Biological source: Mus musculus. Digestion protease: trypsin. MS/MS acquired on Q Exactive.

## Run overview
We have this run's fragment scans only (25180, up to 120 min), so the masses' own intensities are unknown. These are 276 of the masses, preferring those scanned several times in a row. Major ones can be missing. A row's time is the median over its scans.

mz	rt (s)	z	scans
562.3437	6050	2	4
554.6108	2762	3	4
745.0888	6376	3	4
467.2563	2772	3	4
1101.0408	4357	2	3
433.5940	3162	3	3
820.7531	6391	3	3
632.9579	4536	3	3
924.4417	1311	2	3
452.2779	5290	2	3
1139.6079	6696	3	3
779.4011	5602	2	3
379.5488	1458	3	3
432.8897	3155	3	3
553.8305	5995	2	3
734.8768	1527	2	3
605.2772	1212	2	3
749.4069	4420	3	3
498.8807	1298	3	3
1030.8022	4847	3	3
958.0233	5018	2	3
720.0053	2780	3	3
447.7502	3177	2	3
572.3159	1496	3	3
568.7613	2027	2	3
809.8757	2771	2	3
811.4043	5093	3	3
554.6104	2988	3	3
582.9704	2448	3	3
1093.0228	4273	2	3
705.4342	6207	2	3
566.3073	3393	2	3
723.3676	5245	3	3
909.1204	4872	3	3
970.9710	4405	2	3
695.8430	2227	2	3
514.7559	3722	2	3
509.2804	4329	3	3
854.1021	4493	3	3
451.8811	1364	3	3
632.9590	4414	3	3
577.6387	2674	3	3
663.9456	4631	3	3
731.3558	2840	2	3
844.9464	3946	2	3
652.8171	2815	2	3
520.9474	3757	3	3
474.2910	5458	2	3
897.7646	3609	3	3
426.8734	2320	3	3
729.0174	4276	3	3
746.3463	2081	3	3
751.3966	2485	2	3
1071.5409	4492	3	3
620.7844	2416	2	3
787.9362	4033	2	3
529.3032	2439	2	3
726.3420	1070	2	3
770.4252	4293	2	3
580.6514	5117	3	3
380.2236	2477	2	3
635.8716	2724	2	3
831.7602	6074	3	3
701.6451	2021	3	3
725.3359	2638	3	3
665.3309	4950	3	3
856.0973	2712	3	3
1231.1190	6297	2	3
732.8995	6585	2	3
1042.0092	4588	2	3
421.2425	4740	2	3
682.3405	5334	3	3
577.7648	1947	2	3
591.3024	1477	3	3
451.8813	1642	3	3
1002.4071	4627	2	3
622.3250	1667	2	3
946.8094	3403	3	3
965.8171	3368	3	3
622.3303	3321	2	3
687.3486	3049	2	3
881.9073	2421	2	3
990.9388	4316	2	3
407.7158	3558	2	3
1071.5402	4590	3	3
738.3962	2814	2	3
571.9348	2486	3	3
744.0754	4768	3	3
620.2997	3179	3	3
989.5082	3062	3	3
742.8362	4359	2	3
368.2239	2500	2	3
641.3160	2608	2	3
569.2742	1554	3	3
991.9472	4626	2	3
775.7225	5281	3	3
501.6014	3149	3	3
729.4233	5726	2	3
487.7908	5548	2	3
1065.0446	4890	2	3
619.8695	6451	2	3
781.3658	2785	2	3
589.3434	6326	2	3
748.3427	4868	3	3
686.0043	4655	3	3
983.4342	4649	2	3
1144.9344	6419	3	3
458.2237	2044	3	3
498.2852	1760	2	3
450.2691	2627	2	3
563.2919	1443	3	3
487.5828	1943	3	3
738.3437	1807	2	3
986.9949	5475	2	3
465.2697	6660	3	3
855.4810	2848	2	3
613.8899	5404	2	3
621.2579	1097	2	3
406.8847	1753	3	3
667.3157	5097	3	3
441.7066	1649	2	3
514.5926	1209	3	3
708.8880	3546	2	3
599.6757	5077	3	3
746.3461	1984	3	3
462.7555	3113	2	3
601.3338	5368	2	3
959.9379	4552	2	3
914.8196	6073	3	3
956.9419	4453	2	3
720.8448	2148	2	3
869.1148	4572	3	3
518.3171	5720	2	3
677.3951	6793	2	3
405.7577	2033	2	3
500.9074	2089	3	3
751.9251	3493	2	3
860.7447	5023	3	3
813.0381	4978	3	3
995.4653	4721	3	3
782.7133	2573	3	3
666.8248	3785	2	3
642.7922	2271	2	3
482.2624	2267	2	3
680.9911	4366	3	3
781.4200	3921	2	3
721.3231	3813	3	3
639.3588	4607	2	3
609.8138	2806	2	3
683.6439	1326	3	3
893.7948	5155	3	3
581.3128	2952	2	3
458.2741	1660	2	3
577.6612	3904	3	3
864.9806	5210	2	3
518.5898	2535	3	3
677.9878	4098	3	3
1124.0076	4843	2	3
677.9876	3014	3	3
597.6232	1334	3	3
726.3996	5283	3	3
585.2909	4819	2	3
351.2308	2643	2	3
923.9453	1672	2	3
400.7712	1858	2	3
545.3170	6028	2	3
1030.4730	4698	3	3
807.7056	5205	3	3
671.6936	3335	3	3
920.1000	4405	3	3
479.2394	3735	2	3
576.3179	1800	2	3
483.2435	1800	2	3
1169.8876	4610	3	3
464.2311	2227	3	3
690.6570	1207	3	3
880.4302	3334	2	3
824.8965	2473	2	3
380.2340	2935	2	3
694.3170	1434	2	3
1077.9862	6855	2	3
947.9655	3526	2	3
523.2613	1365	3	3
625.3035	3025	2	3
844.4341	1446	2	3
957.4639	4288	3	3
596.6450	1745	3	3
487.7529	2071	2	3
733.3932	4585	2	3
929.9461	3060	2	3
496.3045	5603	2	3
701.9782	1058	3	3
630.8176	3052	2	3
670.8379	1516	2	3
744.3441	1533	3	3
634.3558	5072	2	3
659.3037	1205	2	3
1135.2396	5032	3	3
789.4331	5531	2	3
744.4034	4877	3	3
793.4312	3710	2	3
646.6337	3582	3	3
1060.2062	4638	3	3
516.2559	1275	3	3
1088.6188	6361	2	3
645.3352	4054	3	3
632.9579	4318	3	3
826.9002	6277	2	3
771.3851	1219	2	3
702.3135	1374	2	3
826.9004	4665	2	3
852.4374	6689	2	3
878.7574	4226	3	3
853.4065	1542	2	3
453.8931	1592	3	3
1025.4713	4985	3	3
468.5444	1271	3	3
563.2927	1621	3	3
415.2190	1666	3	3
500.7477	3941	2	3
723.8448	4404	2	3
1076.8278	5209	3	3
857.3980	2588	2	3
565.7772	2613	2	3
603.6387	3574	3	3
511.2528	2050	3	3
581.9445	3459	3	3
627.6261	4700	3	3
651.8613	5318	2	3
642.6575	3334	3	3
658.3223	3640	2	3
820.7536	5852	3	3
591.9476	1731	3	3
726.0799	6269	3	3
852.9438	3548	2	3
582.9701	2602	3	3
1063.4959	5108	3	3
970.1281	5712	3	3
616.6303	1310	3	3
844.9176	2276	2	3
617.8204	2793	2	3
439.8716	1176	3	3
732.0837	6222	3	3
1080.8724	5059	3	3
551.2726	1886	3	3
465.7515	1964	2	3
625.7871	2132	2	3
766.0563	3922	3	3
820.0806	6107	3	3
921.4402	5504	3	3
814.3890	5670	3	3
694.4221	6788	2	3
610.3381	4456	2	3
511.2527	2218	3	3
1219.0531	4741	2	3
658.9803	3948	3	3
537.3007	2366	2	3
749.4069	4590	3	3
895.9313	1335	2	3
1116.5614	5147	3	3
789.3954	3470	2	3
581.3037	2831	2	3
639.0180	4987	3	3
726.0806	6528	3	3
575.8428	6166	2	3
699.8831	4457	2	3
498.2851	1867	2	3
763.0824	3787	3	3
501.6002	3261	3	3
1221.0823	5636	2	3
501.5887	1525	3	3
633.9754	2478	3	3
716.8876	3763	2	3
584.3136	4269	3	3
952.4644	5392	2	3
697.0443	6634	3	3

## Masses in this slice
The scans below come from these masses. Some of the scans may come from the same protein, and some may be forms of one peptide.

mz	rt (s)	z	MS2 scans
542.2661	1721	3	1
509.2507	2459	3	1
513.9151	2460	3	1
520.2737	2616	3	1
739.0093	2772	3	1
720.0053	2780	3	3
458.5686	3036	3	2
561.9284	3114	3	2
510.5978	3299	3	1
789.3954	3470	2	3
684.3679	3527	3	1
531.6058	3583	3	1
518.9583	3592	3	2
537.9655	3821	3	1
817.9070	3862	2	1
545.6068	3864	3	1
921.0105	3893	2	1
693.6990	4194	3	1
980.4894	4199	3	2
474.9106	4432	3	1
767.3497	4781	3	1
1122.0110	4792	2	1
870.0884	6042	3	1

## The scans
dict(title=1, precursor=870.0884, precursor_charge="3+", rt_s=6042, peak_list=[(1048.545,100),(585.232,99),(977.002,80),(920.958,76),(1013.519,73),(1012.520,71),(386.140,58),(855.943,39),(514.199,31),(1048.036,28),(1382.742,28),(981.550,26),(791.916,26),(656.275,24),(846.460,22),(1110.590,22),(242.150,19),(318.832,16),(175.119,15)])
Match: C[Pyro-carbamidomethyl]ELQAALEEAEASLEHEEGKILR
How sure: doubtful
Also possible: C[Pyro-carbamidomethyl]EIQAALEEAEASLEHEEGKILR (doubtful)
Ion assignments (first sequence):
y1: 175.119
int(LQ): 242.150
b3: 386.140
b4: 514.199
b5: 585.232
b6: 656.275
y15^2: 855.943
y17^2: 977.002
y8: 981.550
y18^2: 1012.520
y19^2: 1048.036
y9: 1110.590

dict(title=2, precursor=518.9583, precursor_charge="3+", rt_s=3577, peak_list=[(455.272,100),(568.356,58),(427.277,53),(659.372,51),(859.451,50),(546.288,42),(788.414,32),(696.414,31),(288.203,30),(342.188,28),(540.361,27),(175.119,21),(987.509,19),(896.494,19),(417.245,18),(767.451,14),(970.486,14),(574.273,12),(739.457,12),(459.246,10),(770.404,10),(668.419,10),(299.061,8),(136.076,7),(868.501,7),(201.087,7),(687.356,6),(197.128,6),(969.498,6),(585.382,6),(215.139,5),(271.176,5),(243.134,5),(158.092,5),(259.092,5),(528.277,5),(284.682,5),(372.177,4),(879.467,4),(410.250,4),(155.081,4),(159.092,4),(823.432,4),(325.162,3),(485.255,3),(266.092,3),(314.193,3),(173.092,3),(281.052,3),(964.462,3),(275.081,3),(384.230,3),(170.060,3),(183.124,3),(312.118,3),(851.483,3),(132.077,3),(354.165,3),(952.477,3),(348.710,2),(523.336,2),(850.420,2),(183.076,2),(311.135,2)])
Match: RANLLQAEIEELR
How sure: confident
Also possible: none
Ion assignments:
y1-NH3: 158.092
int(AE-CO): 173.092
y1: 175.119
int(AE-H2O): 183.076
int(AE): 201.087
int(EI-CO): 215.139
int(EI): 243.134
int(EE): 259.092
y2-NH3: 271.176
b5^2: 284.682
y2: 288.203
a3: 314.193
b3-NH3: 325.162
b3: 342.188
b6^2: 348.710
int(EIE-H2O): 354.165
int(EIE): 372.177
b7^2: 384.230
y3: 417.245
a4: 427.277
b4: 455.272
y8-H2O^2: 485.255
y4-H2O: 528.277
a5: 540.361
y4: 546.288
b5: 568.356
y5: 659.372
a6: 668.419
b6: 696.414
a7: 739.457
b7: 767.451
y6-H2O: 770.404
y6: 788.414
y7: 859.451
a8: 868.501
b8-NH3: 879.467
b8: 896.494
y8-H2O: 969.498
y8-NH3: 970.486
y8: 987.509
Probable co-eluting peptide: NC[Carbamidomethyl]WQNYLDFHR, 3+, precursor 518.23. Ions: b2 275.081, y3 459.246, y4 574.273, y5 687.356, y6 850.420, y7 964.462

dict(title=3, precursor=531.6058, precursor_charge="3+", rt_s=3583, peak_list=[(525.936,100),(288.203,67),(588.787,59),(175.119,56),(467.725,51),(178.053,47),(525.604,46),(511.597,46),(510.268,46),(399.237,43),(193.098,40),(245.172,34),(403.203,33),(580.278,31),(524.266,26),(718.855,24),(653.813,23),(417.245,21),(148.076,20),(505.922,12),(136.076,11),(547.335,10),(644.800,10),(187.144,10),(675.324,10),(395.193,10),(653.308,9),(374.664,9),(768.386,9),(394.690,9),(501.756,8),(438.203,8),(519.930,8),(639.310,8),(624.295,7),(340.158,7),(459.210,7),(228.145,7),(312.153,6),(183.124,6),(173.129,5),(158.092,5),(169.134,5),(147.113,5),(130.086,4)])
Compared with scan 2, this peptide measures about 37.94 Da heavier. The peaks in common include scan 2's y1, y2 and y3.
Match: RANLLQAEIEELR plus a calcium ion in place of two protons (+37.947 Da), site not determined
How sure: fairly confident
Also possible: none
Ion assignments:
y1-NH3: 158.092
y1: 175.119
b2: 228.145
y2: 288.203
y3-H2O: 399.237
y3: 417.245
b8-NH3^2: 459.210
b8^2: 467.725
b9^2: 524.266
parent-H2O^3: 525.604
parent-NH3^3: 525.936
b10-NH3^2: 580.278
b10^2: 588.787
b11-NH3^2: 644.800
b11^2: 653.308
y12^2: 718.855

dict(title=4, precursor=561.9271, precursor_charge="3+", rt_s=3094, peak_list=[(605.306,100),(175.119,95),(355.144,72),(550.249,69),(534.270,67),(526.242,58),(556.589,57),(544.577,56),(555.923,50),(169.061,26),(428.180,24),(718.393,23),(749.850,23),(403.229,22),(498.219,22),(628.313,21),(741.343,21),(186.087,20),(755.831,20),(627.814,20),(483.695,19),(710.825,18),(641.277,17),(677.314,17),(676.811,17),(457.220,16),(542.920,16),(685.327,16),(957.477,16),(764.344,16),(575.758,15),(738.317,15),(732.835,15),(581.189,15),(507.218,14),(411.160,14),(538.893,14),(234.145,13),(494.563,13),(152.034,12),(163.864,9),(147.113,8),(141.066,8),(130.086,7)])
Match: GQEDLKEQLAMVER + a calcium ion in place of two protons (+37.947 Da) (site open)
How sure: fairly confident
Also possible: none
Ion assignments:
b2-NH3: 169.061
y1: 175.119
b2: 186.087
y3: 403.229
y11^3: 457.220
b8^2: 483.695
y8-H2O^2: 498.219
y8^2: 507.218
y4: 534.270
y13^3: 542.920
parent-H2O^3: 555.923
b10^2: 575.758
y5: 605.306
y10^2: 627.814
y10^2 iso1: 628.313
b11^2: 641.277
y11-NH3^2: 676.811
y11-NH3^2 iso1: 677.314
y11^2: 685.327
y6: 718.393
y12^2: 749.850

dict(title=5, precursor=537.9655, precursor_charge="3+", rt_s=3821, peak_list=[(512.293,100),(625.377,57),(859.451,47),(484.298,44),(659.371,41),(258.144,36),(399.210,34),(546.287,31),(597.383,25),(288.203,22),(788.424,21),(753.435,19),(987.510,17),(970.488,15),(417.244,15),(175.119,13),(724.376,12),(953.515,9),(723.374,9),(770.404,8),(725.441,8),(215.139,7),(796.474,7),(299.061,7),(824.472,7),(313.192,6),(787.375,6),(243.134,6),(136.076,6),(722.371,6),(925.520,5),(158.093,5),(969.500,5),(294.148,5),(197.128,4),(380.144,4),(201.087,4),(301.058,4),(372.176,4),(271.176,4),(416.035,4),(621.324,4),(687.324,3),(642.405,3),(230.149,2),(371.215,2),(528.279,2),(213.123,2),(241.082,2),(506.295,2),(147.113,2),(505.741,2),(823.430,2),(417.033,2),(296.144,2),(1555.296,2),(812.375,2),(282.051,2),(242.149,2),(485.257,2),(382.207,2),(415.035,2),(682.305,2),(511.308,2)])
Relative to scan 2, this peptide measures about 57.02 Da heavier. Recurring here: scan 2's y1, y2, y3, y4, y5, y7 and y8. Shifted by that mass, divided by the ion's charge: that scan's b3 to 399.210, b4 to 512.293, b5 to 625.377, b5^2 to 313.192, b6 to 753.435.
Match: [Carbamidomethyl]-RANLLQAEIEELR
How sure: leaning
Also possible: none
Ion assignments:
y1-NH3: 158.093
y1: 175.119
int(AE): 201.087
int(EI-CO): 215.139
int(LQ): 242.149
int(EI): 243.134
y2-NH3: 271.176
y2: 288.203
b5^2: 313.192
a3: 371.215
int(EIE): 372.176
b3: 399.210
y3: 417.244
a4: 484.298
y8-H2O^2: 485.257
b4: 512.293
y4-H2O: 528.279
y4: 546.287
a5: 597.383
b5: 625.377
y5: 659.371
a6: 725.441
b6: 753.435
y6-H2O: 770.404
a7: 796.474
b7: 824.472
y7: 859.451
a8: 925.520
b8: 953.515
y8-H2O: 969.500
y8-NH3: 970.488
y8: 987.510

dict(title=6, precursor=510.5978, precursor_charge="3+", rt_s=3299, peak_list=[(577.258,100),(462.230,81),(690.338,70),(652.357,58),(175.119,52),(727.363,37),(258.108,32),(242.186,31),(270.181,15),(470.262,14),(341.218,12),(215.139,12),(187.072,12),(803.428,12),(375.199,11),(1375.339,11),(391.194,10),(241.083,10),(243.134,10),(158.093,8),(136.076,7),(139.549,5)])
Match: [Formyl]-KIAEQELLDASER
How sure: tentative
Also possible: K[Formyl]IAEQELLDASER (doubtful)
Ion assignments (first sequence):
y1-NH3: 158.093
y1: 175.119
int(DA): 187.072
int(EL-CO): 215.139
a2: 242.186
int(EL): 243.134
int(EQ): 258.108
b2: 270.181
b3: 341.218
y3: 391.194
y4: 462.230
b4: 470.262
y5: 577.258
y6: 690.338
b6: 727.363
y7: 803.428

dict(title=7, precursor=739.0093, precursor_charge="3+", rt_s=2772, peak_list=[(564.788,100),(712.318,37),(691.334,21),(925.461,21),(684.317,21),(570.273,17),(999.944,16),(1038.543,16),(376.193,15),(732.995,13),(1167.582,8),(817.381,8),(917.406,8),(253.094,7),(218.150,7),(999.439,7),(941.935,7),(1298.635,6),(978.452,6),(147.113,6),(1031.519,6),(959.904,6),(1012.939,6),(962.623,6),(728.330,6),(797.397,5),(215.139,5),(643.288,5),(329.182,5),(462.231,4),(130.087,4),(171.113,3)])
Match: KMEGDLNEMEIQLNH[Carbamidomethyl]SNR
How sure: fairly confident
Also possible: none
Ion assignments:
y3: 376.193
y4: 570.273
y5: 684.317
y6: 797.397
b8: 917.406
y7: 925.461
y16^2: 978.452
y8: 1038.543
y9: 1167.582
y10: 1298.635

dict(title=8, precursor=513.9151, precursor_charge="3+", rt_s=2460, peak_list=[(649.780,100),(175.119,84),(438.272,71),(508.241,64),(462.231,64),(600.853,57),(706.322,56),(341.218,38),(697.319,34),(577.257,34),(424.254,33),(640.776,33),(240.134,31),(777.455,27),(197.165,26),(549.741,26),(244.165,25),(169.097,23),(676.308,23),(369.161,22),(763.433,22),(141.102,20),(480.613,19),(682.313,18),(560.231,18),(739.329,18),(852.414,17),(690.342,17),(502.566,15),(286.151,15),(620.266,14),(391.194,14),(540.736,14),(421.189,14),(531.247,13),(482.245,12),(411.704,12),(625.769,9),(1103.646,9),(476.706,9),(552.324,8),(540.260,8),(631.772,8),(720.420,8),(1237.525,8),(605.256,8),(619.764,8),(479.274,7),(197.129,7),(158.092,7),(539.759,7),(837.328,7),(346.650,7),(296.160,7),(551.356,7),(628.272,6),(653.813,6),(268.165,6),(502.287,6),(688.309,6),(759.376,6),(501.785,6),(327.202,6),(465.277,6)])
Match: KIAEQELLDASER with a calcium ion in place of two protons (+37.947 Da) (unlocalised)
How sure: fairly confident
Also possible: none
Ion assignments:
y1-NH3: 158.092
y1: 175.119
y2-H2O: 286.151
b6^2: 369.161
y3: 391.194
b4-H2O: 424.254
y4: 462.231
y8-H2O^2: 476.706
b8^2: 482.245
parent-NH3^3: 508.241
b9-NH3^2: 531.247
b9^2: 539.759
b9^2 iso1: 540.260
y9-H2O^2: 540.736
y9^2: 549.741
y5-NH3: 560.231
y5: 577.257
y10-H2O^2: 605.256
y11-H2O^2: 640.776
y11^2: 649.780
y6: 690.342
y12-H2O^2: 697.319
y12^2: 706.322

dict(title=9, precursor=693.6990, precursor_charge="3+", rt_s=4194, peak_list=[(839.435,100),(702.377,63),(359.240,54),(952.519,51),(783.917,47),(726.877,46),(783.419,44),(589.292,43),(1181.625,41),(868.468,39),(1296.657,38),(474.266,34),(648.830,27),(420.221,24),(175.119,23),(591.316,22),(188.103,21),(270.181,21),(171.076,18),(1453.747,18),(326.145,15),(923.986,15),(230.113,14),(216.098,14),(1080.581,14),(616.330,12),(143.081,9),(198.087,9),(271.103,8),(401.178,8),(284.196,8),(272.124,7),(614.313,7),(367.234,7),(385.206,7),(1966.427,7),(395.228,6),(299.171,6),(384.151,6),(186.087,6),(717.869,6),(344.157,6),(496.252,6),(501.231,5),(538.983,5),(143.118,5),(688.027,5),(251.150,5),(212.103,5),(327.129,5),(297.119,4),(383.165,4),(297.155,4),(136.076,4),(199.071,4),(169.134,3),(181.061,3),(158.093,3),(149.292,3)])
Match: NTQGILK[Formyl]DTQLHLDDALR
How sure: fairly confident
Also possible: none
Ion assignments:
y1-NH3: 158.093
y1: 175.119
int(QG): 186.087
a2: 188.103
b2-H2O: 198.087
b2-NH3: 199.071
int(TQ-H2O): 212.103
b2: 216.098
int(TQ): 230.113
int(LH): 251.150
int(LK[Formyl]): 270.181
int(K[Formyl]D): 272.124
int(GIL): 284.196
int(QGI): 299.171
b3-H2O: 326.145
b3-NH3: 327.129
b3: 344.157
y3: 359.240
b4-H2O: 383.165
b4-NH3: 384.151
int(LK[Formyl]D): 385.206
b4: 401.178
y7^2: 420.221
y4: 474.266
b5-H2O: 496.252
int(K[Formyl]DTQ): 501.231
y5: 589.292
y10^2: 591.316
y11^2: 648.830
parent-NH3^3: 688.027
y6: 702.377
y12-H2O^2: 717.869
y12^2: 726.877
y13^2: 783.419
y13^2 iso1: 783.917
y7: 839.435
y15^2: 868.468
y16-NH3^2: 923.986
y8: 952.519
y9: 1080.581
y10: 1181.625
y11: 1296.657

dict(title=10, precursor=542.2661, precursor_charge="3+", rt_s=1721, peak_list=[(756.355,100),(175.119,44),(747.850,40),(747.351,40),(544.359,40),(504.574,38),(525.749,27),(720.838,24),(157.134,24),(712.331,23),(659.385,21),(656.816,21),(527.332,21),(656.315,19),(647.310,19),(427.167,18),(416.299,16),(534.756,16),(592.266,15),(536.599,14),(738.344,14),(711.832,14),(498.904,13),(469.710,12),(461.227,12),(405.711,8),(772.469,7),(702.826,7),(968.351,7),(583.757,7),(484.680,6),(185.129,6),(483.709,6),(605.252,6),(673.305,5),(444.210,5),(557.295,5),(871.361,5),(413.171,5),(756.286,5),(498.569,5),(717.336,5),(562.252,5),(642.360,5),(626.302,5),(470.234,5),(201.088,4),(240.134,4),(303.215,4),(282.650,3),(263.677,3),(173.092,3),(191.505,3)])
Match: IAEKDEEIDQLKR + a calcium ion in place of two protons (+37.947 Da) (site open)
How sure: fairly confident
Also possible: none
Ion assignments:
a2: 157.134
int(AE-CO): 173.092
y1: 175.119
b2: 185.129
int(AE): 201.088
y2: 303.215
y3: 416.299
b7^2: 427.167
int(AEKD): 444.210
y7-H2O^2: 461.227
y7^2: 470.234
b8^2: 483.709
y12^3: 504.574
y8-H2O^2: 525.749
y4-NH3: 527.332
y8^2: 534.756
y4: 544.359
b5: 557.295
y9-NH3^2: 583.757
y9^2: 592.266
b10^2: 605.252
y5-NH3: 642.360
y10-H2O^2: 647.310
y10^2: 656.315
y10^2 iso1: 656.816
y5: 659.385
y11-H2O^2: 711.832
y11-NH3^2: 712.331
b12-NH3^2: 717.336
y11^2: 720.838
y12-H2O^2: 747.351
y12-NH3^2: 747.850
y12^2: 756.355
y6: 772.469

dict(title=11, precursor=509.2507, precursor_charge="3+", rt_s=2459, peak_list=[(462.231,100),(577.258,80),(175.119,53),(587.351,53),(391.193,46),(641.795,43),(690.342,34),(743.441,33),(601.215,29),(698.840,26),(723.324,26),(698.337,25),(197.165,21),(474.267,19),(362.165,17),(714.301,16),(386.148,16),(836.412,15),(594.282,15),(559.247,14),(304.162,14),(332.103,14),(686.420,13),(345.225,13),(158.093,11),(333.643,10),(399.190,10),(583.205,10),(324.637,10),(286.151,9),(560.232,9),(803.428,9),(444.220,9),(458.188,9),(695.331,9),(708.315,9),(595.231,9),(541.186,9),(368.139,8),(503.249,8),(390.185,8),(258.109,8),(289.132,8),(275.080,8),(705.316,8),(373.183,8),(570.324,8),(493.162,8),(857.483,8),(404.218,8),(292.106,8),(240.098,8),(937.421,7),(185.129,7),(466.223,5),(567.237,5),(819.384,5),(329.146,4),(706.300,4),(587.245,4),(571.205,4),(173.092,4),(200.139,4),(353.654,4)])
Relative to scan 8, this peptide measures about 13.99 Da lighter. Recurring here: that scan's y1, y3, y4, y5 and y6. Shifted by that mass, divided by the ion's charge: that scan's b6^2 to 362.165.
Match: KIAEQELLDASER, carrying an aluminium ion in place of three protons (+23.958 Da) at an undetermined site
How sure: fairly confident
Also possible: none
Ion assignments:
y1-NH3: 158.093
y1: 175.119
int(IA): 185.129
int(EQ-H2O): 240.098
int(EQ): 258.109
y2-H2O: 286.151
y5^2: 289.132
y2: 304.162
int(AEQ): 329.146
b6-NH3^2: 353.654
b6^2: 362.165
y3-H2O: 373.183
y3: 391.193
y4-H2O: 444.220
y4: 462.231
parent-H2O^3: 503.249
y5-H2O: 559.247
y5-NH3: 560.232
b5: 570.324
y5: 577.258
y6: 690.342
a6: 695.331
b6-H2O: 705.316
b6-NH3: 706.300
b6: 723.324
y7: 803.428
b7-NH3: 819.384
b7: 836.412

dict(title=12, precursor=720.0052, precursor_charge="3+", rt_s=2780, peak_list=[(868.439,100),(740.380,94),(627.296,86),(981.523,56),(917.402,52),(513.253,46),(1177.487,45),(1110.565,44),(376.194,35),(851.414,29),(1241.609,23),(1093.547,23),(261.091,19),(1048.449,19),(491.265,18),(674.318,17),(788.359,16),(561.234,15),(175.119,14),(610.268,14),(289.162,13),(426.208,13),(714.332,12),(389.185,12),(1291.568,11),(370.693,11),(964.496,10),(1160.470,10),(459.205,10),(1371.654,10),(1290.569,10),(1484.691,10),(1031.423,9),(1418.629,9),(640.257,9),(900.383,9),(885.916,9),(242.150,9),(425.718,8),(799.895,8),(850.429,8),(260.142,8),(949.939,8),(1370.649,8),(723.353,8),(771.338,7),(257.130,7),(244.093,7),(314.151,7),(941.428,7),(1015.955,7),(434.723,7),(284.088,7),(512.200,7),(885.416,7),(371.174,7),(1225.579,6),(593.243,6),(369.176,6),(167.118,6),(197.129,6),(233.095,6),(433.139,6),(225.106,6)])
Against scan 7, the neutral mass is about 57.01 Da lighter. The peaks in common include scan 7's b8 and y3. Shifted by that mass: scan 7's y4 to 513.253, y5 to 627.296, y6 to 740.380, y7 to 868.439, y8 to 981.523.
Match: KMEGDLNEMEIQLNHSNR
How sure: confident
Also possible: none
Ion assignments:
y1: 175.119
int(ME-CO): 233.095
int(IQ): 242.150
int(NE): 244.093
y4^2: 257.130
b2: 260.142
int(ME): 261.091
y2: 289.162
y5^2: 314.151
y6^2: 370.693
b3-H2O: 371.174
y3: 376.194
b3: 389.185
y7-H2O^2: 425.718
y7-NH3^2: 426.208
int(MEGD): 433.139
y7^2: 434.723
b8^2: 459.205
y8^2: 491.265
y4: 513.253
b5: 561.234
y5-NH3: 610.268
y5: 627.296
b6: 674.318
parent-NH3^3: 714.332
y6-NH3: 723.353
y6: 740.380
b7-NH3: 771.338
b7: 788.359
y7-H2O: 850.429
y7-NH3: 851.414
y7: 868.439
y15^2: 885.416
y15^2 iso1: 885.916
b8-NH3: 900.383
b8: 917.402
y16-NH3^2: 941.428
y16^2: 949.939
y8-NH3: 964.496
y8: 981.523
b9-NH3: 1031.423
b9: 1048.449
y9-NH3: 1093.547
y9: 1110.565
b10-NH3: 1160.470
b10: 1177.487
y10: 1241.609
b11: 1290.569
b11 iso1: 1291.568
y11: 1370.649
y11 iso1: 1371.654
b12: 1418.629
y12: 1484.691

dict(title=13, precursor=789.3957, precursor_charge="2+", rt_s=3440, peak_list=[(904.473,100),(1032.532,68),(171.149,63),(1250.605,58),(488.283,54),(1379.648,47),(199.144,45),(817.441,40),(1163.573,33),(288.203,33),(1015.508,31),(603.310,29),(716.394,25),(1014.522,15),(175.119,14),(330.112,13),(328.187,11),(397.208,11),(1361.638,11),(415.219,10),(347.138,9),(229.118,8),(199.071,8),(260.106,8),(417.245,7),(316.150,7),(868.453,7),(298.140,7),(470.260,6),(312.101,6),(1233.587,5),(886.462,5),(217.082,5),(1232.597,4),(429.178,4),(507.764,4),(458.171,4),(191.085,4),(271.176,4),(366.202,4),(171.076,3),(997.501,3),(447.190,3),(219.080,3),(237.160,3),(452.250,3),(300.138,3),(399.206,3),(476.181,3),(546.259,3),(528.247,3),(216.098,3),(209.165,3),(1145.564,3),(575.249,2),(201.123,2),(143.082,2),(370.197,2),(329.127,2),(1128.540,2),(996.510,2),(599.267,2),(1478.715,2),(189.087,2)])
Match: VVESMQSTLDAEIR
How sure: confident
Also possible: none
Ion assignments:
int(ST-H2O): 171.076
a2: 171.149
y1: 175.119
int(ST): 189.087
int(SM-CO): 191.085
int(ES-H2O): 199.071
b2: 199.144
int(VE-CO): 201.123
int(QS): 216.098
int(ES): 217.082
int(SM): 219.080
int(VE): 229.118
int(MQ): 260.106
y2-NH3: 271.176
y2: 288.203
int(VES-H2O): 298.140
int(VES): 316.150
b3: 328.187
int(SMQ-H2O): 329.127
int(SMQ): 347.138
b4-H2O: 397.208
b4: 415.219
y3: 417.245
int(VESM): 447.190
int(ESMQ): 476.181
y4: 488.283
y9-H2O^2: 507.764
b5-H2O: 528.247
b5: 546.259
y5: 603.310
y6: 716.394
y7: 817.441
y8-H2O: 886.462
y8: 904.473
y9-H2O: 1014.522
y9-NH3: 1015.508
y9: 1032.532
y10-H2O: 1145.564
y10: 1163.573
y11-H2O: 1232.597
y11-NH3: 1233.587
y11: 1250.605
y12-H2O: 1361.638
y12: 1379.648
y13: 1478.715

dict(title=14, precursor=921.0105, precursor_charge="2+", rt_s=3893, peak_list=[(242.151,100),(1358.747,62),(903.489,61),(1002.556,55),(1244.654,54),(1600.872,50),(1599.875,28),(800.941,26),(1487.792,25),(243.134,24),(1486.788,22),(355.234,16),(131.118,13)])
Match: IQLELNQVK[Formyl]SEIDRK
How sure: doubtful
Also possible: none
Ion assignments:
b2: 242.151
int(LE): 243.134
b3: 355.234
y7: 903.489
y8: 1002.556
y10: 1244.654
y12: 1486.788
y12 iso1: 1487.792
y13: 1599.875
y13 iso1: 1600.872

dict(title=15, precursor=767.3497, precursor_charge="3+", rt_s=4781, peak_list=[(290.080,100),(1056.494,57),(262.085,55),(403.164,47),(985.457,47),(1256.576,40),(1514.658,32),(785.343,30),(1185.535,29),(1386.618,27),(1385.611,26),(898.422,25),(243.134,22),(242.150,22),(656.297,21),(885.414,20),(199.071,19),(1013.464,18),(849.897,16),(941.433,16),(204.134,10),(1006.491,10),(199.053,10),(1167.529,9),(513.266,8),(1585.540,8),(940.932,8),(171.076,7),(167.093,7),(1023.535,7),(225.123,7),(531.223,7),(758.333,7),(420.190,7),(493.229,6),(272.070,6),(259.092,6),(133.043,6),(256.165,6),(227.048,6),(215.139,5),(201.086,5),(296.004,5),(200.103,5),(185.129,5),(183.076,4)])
Match: C[Carbamidomethyl]ELQAALEEAEASLEH[Carbamidomethyl]EEGK
How sure: doubtful
Also possible: C[Carbamidomethyl]EIQAALEEAEASLEH[Carbamidomethyl]EEGK (doubtful); C[Carbamidomethyl]ELQAALEEAEASLEHE[Carbamidomethyl]EGK (doubtful); C[Carbamidomethyl]ELQAALEEAEASLEHEE[Carbamidomethyl]GK (doubtful)
Ion assignments (first sequence):
a1: 133.043
y3^2: 167.093
int(EA-H2O): 183.076
int(AL): 185.129
int(QA): 200.103
int(EA): 201.086
y2: 204.134
int(EL-CO): 215.139
int(EL-H2O): 225.123
int(LQ): 242.150
int(EL): 243.134
int(AAL): 256.165
int(EE): 259.092
a2: 262.085
b2-H2O: 272.070
b2: 290.080
b3: 403.164
y8^2: 493.229
b4: 531.223
y5: 656.297
y6: 785.343
y15^2: 849.897
y16^2: 885.414
y7: 898.422
y17-NH3^2: 940.932
y17-NH3^2 iso1: 941.433
y8: 985.457
y9: 1056.494
y10-H2O: 1167.529
y10: 1185.535
y11: 1256.576
y12: 1385.611
y12 iso1: 1386.618
y13: 1514.658

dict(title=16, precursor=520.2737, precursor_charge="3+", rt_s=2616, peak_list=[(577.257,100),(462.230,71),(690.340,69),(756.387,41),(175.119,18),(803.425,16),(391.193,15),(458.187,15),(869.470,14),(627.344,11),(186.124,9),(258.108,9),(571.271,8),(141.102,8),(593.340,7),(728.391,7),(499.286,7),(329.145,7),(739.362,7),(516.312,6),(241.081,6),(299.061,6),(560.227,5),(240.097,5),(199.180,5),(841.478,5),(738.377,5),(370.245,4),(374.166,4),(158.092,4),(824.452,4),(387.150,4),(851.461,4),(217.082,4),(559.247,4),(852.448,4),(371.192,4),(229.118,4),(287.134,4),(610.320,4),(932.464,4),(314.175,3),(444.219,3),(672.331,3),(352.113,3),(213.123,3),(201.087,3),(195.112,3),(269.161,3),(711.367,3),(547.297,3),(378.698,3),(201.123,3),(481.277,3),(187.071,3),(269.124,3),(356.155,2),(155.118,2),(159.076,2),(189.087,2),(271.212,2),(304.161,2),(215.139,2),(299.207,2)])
Compared with scan 8, this peptide measures about 19.08 Da heavier. Shared peaks include scan 8's y1, y3, y4, y5 and y6. Shifted by that mass, divided by the ion's charge: that scan's b6^2 to 378.698.
Match: [Carbamidomethyl]-KIAEQELLDASER
How sure: fairly confident
Also possible: none
Ion assignments:
b2-H2O^2: 141.102
y1-NH3: 158.092
int(AS): 159.076
y1: 175.119
b1: 186.124
int(DA): 187.071
int(SE-CO): 189.087
int(AE): 201.087
int(LD-CO): 201.123
int(SE): 217.082
int(LD): 229.118
int(EQ-H2O): 240.097
int(EQ): 258.108
a2: 271.212
y2-NH3: 287.134
b2: 299.207
y2: 304.161
b5^2: 314.175
int(AEQ): 329.145
b3: 370.245
int(QEL): 371.192
y3-NH3: 374.166
b6^2: 378.698
int(EQE): 387.150
y3: 391.193
y4-H2O: 444.219
int(AEQE): 458.187
y4: 462.230
b4-H2O: 481.277
b4: 499.286
y5-H2O: 559.247
y5-NH3: 560.227
y5: 577.257
b5-NH3: 610.320
b5: 627.344
y6-H2O: 672.331
y6: 690.340
a6: 728.391
b6-H2O: 738.377
b6-NH3: 739.362
b6: 756.387
y7: 803.425
a7: 841.478
b7-H2O: 851.461
b7-NH3: 852.448
b7: 869.470
y8: 932.464

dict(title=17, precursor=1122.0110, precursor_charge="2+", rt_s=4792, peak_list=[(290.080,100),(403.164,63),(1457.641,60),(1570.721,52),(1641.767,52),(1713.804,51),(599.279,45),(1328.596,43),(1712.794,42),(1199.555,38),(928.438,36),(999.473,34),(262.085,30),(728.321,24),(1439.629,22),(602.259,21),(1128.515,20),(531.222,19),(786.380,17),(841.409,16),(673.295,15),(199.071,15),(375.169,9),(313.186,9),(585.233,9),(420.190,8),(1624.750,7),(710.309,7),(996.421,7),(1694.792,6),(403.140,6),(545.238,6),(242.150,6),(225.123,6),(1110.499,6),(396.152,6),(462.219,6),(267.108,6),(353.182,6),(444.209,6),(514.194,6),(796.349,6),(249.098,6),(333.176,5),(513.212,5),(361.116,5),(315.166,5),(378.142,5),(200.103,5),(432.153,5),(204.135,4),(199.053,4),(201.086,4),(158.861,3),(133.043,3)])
Match: C[Carbamidomethyl]ELQAALEEAEASLEHEEGK
How sure: tentative
Also possible: C[Carbamidomethyl]EIQAALEEAEASLEHEEGK (tentative)
Ion assignments (first sequence):
a1: 133.043
int(QA): 200.103
int(EA): 201.086
y2: 204.135
int(LQ): 242.150
int(EH-H2O): 249.098
a2: 262.085
int(EH): 267.108
b2: 290.080
int(LQA): 313.186
y3-H2O: 315.166
y3: 333.176
a3: 375.169
int(EHE-H2O): 378.142
int(EHE): 396.152
b3: 403.164
y4-H2O: 444.209
y4: 462.219
b4-H2O: 513.212
b4-NH3: 514.194
b4: 531.222
b5-NH3: 585.233
y5: 599.279
b5: 602.259
b6: 673.295
y6-H2O: 710.309
y6: 728.321
b7: 786.380
y7: 841.409
y8: 928.438
y9: 999.473
y10-H2O: 1110.499
y10: 1128.515
y11: 1199.555
y12: 1328.596
y13-H2O: 1439.629
y13: 1457.641
y14: 1570.721
y15: 1641.767
y16-H2O: 1694.792
y16: 1712.794
y16 iso1: 1713.804

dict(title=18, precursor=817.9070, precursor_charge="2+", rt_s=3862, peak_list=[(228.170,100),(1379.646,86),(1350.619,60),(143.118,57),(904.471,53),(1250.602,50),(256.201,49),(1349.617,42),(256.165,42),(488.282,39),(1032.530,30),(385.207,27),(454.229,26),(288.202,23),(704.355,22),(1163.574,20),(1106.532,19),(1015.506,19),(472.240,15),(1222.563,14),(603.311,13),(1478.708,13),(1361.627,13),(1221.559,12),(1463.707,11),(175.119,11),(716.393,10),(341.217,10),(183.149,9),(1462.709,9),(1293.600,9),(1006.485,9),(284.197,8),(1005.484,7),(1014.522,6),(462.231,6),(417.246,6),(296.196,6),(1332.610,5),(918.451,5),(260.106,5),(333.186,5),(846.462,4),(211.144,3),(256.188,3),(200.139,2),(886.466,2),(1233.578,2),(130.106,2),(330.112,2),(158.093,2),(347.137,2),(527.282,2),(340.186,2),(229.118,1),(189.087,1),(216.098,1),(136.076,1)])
Relative to scan 13, this peptide measures about 57.02 Da heavier. Recurring here: scan 13's y5, y6, y8, y9, y10, y11, y12 and y13. Shifted by that mass: scan 13's b2 to 256.165, b3 to 385.207, b4 to 472.240.
Match: [Carbamidomethyl]-VVESMQSTLDAEIR
How sure: fairly confident
Also possible: none
Ion assignments:
y1-NH3: 158.093
y1: 175.119
int(ST): 189.087
int(QS): 216.098
a2: 228.170
int(VE): 229.118
b2: 256.165
int(MQ): 260.106
y2: 288.202
int(SMQ): 347.137
b3: 385.207
y3: 417.246
b4-H2O: 454.229
b4: 472.240
y4: 488.282
y5: 603.311
y6: 716.393
y8-H2O: 886.466
y8: 904.471
y9-H2O: 1014.522
y9-NH3: 1015.506
y9: 1032.530
y10: 1163.574
y11-NH3: 1233.578
y11: 1250.602
y12-H2O: 1361.627
y12: 1379.646
y13: 1478.708

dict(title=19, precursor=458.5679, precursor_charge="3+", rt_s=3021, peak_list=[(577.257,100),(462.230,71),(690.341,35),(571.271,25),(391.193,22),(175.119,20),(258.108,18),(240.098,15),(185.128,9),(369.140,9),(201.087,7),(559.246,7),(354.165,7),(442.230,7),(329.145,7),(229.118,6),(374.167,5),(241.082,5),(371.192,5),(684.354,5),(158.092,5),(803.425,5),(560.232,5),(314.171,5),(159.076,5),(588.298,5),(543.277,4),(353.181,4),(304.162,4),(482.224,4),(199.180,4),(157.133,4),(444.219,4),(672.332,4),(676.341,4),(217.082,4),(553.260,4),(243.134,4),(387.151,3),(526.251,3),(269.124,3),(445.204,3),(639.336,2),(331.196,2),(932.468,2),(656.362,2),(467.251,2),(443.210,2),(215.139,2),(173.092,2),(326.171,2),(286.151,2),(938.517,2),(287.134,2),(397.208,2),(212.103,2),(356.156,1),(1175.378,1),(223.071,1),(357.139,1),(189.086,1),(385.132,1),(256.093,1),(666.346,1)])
Against scan 16, this peptide measures about 185.12 Da lighter. Shared peaks include that scan's y1, y2, y3, y4, y5, y6, y7 and y8. Moved by the same mass: scan 16's b3 to 185.128 (b2 here), b4 to 314.171 (b3 here), b5 to 442.230 (b4 here), b6 to 571.271 (b5 here), b7 to 684.354 (b6 here).
Match: IAEQELLDASER
How sure: confident
Also possible: none
Ion assignments:
a2: 157.133
y1-NH3: 158.092
int(AS): 159.076
int(AE-CO): 173.092
y1: 175.119
b2: 185.128
int(SE-CO): 189.086
int(AE): 201.087
int(EL-CO): 215.139
int(SE): 217.082
int(LD): 229.118
int(EQ-H2O): 240.098
int(EL): 243.134
int(EQ): 258.108
y2-H2O: 286.151
y2-NH3: 287.134
y2: 304.162
b3: 314.171
int(AEQ): 329.145
int(QEL-H2O): 353.181
int(EQE-H2O): 369.140
int(QEL): 371.192
y3-NH3: 374.167
int(EQE): 387.151
y3: 391.193
b4: 442.230
y4-H2O: 444.219
y4-NH3: 445.204
y4: 462.230
a5: 543.277
b5-H2O: 553.260
y5-H2O: 559.246
y5-NH3: 560.232
b5: 571.271
y5: 577.257
a6: 656.362
b6-H2O: 666.346
y6-H2O: 672.332
b6: 684.354
y6: 690.341
y7: 803.425
y8: 932.468

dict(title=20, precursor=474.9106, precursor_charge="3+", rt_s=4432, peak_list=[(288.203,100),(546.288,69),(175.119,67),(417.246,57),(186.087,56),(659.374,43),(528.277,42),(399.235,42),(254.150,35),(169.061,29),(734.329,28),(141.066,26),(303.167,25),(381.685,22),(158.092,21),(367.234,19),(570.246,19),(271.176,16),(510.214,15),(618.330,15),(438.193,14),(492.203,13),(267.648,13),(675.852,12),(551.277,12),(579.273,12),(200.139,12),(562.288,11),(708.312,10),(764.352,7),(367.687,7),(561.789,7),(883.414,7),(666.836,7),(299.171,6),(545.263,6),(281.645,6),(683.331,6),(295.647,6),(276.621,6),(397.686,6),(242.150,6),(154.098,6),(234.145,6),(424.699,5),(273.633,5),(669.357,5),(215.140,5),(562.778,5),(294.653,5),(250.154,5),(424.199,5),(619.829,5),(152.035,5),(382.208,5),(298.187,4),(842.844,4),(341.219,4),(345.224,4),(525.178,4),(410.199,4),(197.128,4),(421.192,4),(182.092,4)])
Compared with scan 2, the neutral mass is about 132.14 Da lighter. Recurring here: scan 2's y1, y2, y3, y4 and y5. Shifted by that mass: that scan's b8 to 764.352 (b7 here).
Match: ANLLQAEIEELR with an aluminium ion in place of three protons (+23.958 Da); the site is not settled
How sure: fairly confident
Also possible: none
Ion assignments:
a2: 158.092
b2-NH3: 169.061
y1: 175.119
b2: 186.087
int(LQ): 242.150
a3: 271.176
y2: 288.203
b3: 299.171
int(NLL): 341.219
y6-H2O^2: 397.686
y3-H2O: 399.235
y3: 417.246
int(E[Cation:Al]IEE): 525.178
y4-H2O: 528.277
y4: 546.288
y9^2: 562.778
y5: 659.374
b7: 764.352
y7: 883.414

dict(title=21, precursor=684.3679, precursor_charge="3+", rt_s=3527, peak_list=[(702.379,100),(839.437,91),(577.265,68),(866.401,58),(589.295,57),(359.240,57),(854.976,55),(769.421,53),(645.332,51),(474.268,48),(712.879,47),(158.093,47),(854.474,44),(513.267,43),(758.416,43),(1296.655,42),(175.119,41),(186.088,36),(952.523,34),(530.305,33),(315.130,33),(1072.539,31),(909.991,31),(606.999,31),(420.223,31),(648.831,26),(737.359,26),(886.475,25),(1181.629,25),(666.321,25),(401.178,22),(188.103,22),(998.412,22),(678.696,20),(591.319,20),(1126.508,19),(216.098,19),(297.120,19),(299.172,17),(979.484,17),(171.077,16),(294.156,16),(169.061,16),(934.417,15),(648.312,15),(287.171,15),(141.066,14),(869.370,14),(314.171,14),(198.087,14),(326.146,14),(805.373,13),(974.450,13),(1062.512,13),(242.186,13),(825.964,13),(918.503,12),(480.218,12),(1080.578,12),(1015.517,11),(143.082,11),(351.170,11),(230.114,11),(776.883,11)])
Against scan 9, the neutral mass is about 27.99 Da lighter. Shared peaks include that scan's y7, y7^2, y8, y9, y10, y10^2, y11 and y11^2. Shifted by that mass, divided by the ion's charge: that scan's y12^2 to 712.879, y13^2 to 769.421, y15^2 to 854.474.
Match: NTQGILKDTQLHLDDALR
How sure: confident
Also possible: none
Ion assignments:
y1-NH3: 158.093
y1: 175.119
int(QG): 186.088
a2: 188.103
b2-H2O: 198.087
b2: 216.098
int(TQ): 230.114
int(LK): 242.186
int(QGI): 299.172
b3-H2O: 326.146
y3: 359.240
b4: 401.178
y7^2: 420.223
y4: 474.268
y5: 589.295
y10^2: 591.319
y11^2: 648.831
parent-NH3^3: 678.696
y6: 702.379
y12^2: 712.879
y13^2: 769.421
y14^2: 825.964
y7: 839.437
y15^2: 854.474
y15^2 iso1: 854.976
y16-NH3^2: 909.991
y16^2: 918.503
y8: 952.523
y9: 1080.578
y10: 1181.629
y11: 1296.655

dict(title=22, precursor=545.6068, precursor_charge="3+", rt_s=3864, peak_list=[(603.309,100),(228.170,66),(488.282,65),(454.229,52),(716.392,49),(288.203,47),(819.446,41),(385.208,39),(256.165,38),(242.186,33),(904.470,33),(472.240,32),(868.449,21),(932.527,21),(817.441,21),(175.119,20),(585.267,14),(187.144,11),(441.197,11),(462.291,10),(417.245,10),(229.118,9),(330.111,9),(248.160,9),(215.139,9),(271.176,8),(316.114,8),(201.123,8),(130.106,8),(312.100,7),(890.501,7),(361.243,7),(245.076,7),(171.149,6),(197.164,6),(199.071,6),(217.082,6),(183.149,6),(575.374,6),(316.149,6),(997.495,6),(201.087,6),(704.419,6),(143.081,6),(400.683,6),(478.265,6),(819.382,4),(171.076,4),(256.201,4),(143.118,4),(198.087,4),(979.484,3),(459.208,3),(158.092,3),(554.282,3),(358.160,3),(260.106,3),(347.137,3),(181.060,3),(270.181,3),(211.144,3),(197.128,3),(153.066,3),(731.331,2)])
Same neutral mass as scan 18, in a different charge state and at about the same time. Shared peaks include scan 18's b4, y1, y2, y3, y4, y5, y6 and y8.
Match: [Carbamidomethyl]-VVESMQSTLDAEIR
How sure: leaning
Also possible: none
Ion assignments:
y1-NH3: 158.092
y1: 175.119
int(TL-CO): 187.144
int(TL-H2O): 197.128
int(ES-H2O): 199.071
int(AE): 201.087
int(VE-CO): 201.123
int(TL): 215.139
int(ES): 217.082
a2: 228.170
int(VE): 229.118
b2: 256.165
int(MQ): 260.106
y2-NH3: 271.176
y2: 288.203
int(DAE): 316.114
int(VES): 316.149
int(SMQ): 347.137
b3: 385.208
y3: 417.245
b4-H2O: 454.229
b4: 472.240
y4: 488.282
b5-H2O: 585.267
y5: 603.309
y6: 716.392
b6: 731.331
y7: 817.441
y8: 904.470

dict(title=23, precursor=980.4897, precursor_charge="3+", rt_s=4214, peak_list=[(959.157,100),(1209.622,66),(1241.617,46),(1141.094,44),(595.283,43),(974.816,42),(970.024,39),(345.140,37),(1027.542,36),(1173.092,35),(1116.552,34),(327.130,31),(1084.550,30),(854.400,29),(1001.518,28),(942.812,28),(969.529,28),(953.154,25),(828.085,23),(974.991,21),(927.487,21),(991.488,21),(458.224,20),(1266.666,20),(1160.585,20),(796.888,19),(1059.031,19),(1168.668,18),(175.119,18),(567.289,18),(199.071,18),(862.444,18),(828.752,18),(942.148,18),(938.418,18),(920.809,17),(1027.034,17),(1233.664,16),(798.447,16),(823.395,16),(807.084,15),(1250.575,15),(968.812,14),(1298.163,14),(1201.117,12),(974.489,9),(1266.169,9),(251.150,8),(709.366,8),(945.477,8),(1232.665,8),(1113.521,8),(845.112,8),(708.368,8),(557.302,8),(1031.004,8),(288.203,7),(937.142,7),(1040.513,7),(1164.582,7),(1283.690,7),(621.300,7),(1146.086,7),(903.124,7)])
Match: DTQLHLDDALRGQEDLKEQLAM[Oxidation]VER
How sure: confident
Also possible: none
Ion assignments:
y1: 175.119
b2-H2O: 199.071
int(LH): 251.150
b3-H2O: 327.130
b3: 345.140
b4: 458.224
y5-CH4SO: 557.302
a5: 567.289
b5: 595.283
y5: 621.300
b6: 708.368
b14^2: 796.888
y7-CH4SO: 798.447
b7: 823.395
b15^2: 854.400
y7: 862.444
y8-CH4SO: 927.487
b8: 938.418
y24^3: 942.148
parent-CH4SO^3: 959.157
y17-CH4SO^2: 969.529
y17-CH4SO^2 iso1: 970.024
parent-H2O^3: 974.489
parent-NH3^3: 974.816
b17^2: 974.991
y8: 991.488
y17^2: 1001.518
y18-CH4SO^2: 1027.034
y18-CH4SO^2 iso1: 1027.542
b18-NH3^2: 1031.004
y18^2: 1059.031
y19-CH4SO^2: 1084.550
y19^2: 1116.552
y20-CH4SO^2: 1141.094
y20-NH3^2: 1164.582
y10-CH4SO: 1168.668
y20^2: 1173.092
y21-CH4SO^2: 1209.622
y10: 1232.665
y21^2: 1241.617
y22-CH4SO^2: 1266.169
y22-CH4SO^2 iso1: 1266.666
y11-CH4SO: 1283.690
y22^2: 1298.163

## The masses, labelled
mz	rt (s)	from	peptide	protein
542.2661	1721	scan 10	IAEKDEEIDQLKR + a calcium ion in place of two protons (+37.947 Da) (site open)	Myh2 (or a close relative)
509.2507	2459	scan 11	KIAEQELLDASER plus an aluminium ion in place of three protons (+23.958 Da), site not determined	Myh2 (or a close relative)
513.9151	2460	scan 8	KIAEQELLDASER plus a calcium ion in place of two protons (+37.947 Da), site not determined	Myh2 (or a close relative)
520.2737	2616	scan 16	[Carbamidomethyl]-KIAEQELLDASER	Myh2 (or a close relative)
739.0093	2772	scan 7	KMEGDLNEMEIQLNH[Carbamidomethyl]SNR	Myh2 (or a close relative)
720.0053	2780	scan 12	KMEGDLNEMEIQLNHSNR	Myh2 (or a close relative)
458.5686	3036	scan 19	IAEQELLDASER	Myh2 (or a close relative)
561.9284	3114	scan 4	GQEDLKEQLAMVER and a calcium ion in place of two protons (+37.947 Da), position not fixed by the fragments	Myh2 (or a close relative)
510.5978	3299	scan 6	[Formyl]-KIAEQELLDASER (site uncertain)	Myh2 (or a close relative)
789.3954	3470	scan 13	VVESMQSTLDAEIR	Myh2 (or a close relative)
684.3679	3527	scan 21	NTQGILKDTQLHLDDALR	Myh2 (or a close relative)
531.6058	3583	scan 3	RANLLQAEIEELR, carrying a calcium ion in place of two protons (+37.947 Da) at an undetermined site	Myh2 (or a close relative)
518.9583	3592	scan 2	RANLLQAEIEELR	Myh2 (or a close relative)
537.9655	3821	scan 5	[Carbamidomethyl]-RANLLQAEIEELR (uncertain)	Myh2 (or a close relative), if the peptide is right
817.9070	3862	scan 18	[Carbamidomethyl]-VVESMQSTLDAEIR	Myh2 (or a close relative)
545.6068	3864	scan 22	[Carbamidomethyl]-VVESMQSTLDAEIR (uncertain)	Myh2 (or a close relative), if the peptide is right
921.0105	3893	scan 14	IQLELNQVK[Formyl]SEIDRK (only a guess)	Myh2 (or a close relative), if the peptide is right
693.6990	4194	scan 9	NTQGILK[Formyl]DTQLHLDDALR	Myh2 (or a close relative)
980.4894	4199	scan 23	DTQLHLDDALRGQEDLKEQLAM[Oxidation]VER	Myh2 (or a close relative)
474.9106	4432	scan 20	ANLLQAEIEELR with an aluminium ion in place of three protons (+23.958 Da) (unlocalised)	Myh2 (or a close relative)
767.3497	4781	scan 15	C[Carbamidomethyl]ELQAALEEAEASLEH[Carbamidomethyl]EEGK (only a guess)	Myh2 (or a close relative), if the peptide is right
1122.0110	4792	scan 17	C[Carbamidomethyl]ELQAALEEAEASLEHEEGK (I or L uncertain)	Myh2 (or a close relative)
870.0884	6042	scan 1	C[Pyro-carbamidomethyl]ELQAALEEAEASLEHEEGKILR (only a guess)	Myh2 (or a close relative), if the peptide is right

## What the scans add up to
- Scans 2, 3, 4, 6, 7, 8, 9, 10, 11, 12, 13, 16, 17, 18, 19, 20, 21 and 23: 11 peptides of Myosin-2 (Myh2, G3UW82). These scans cover residues 1545-1564, 1583-1595, 1600-1613, 1624-1641, 1652-1696 and 1707-1719 of its 1942 residues. Each could also come from a close relative. Scans 1, 5, 14, 15 and 22 may belong here too.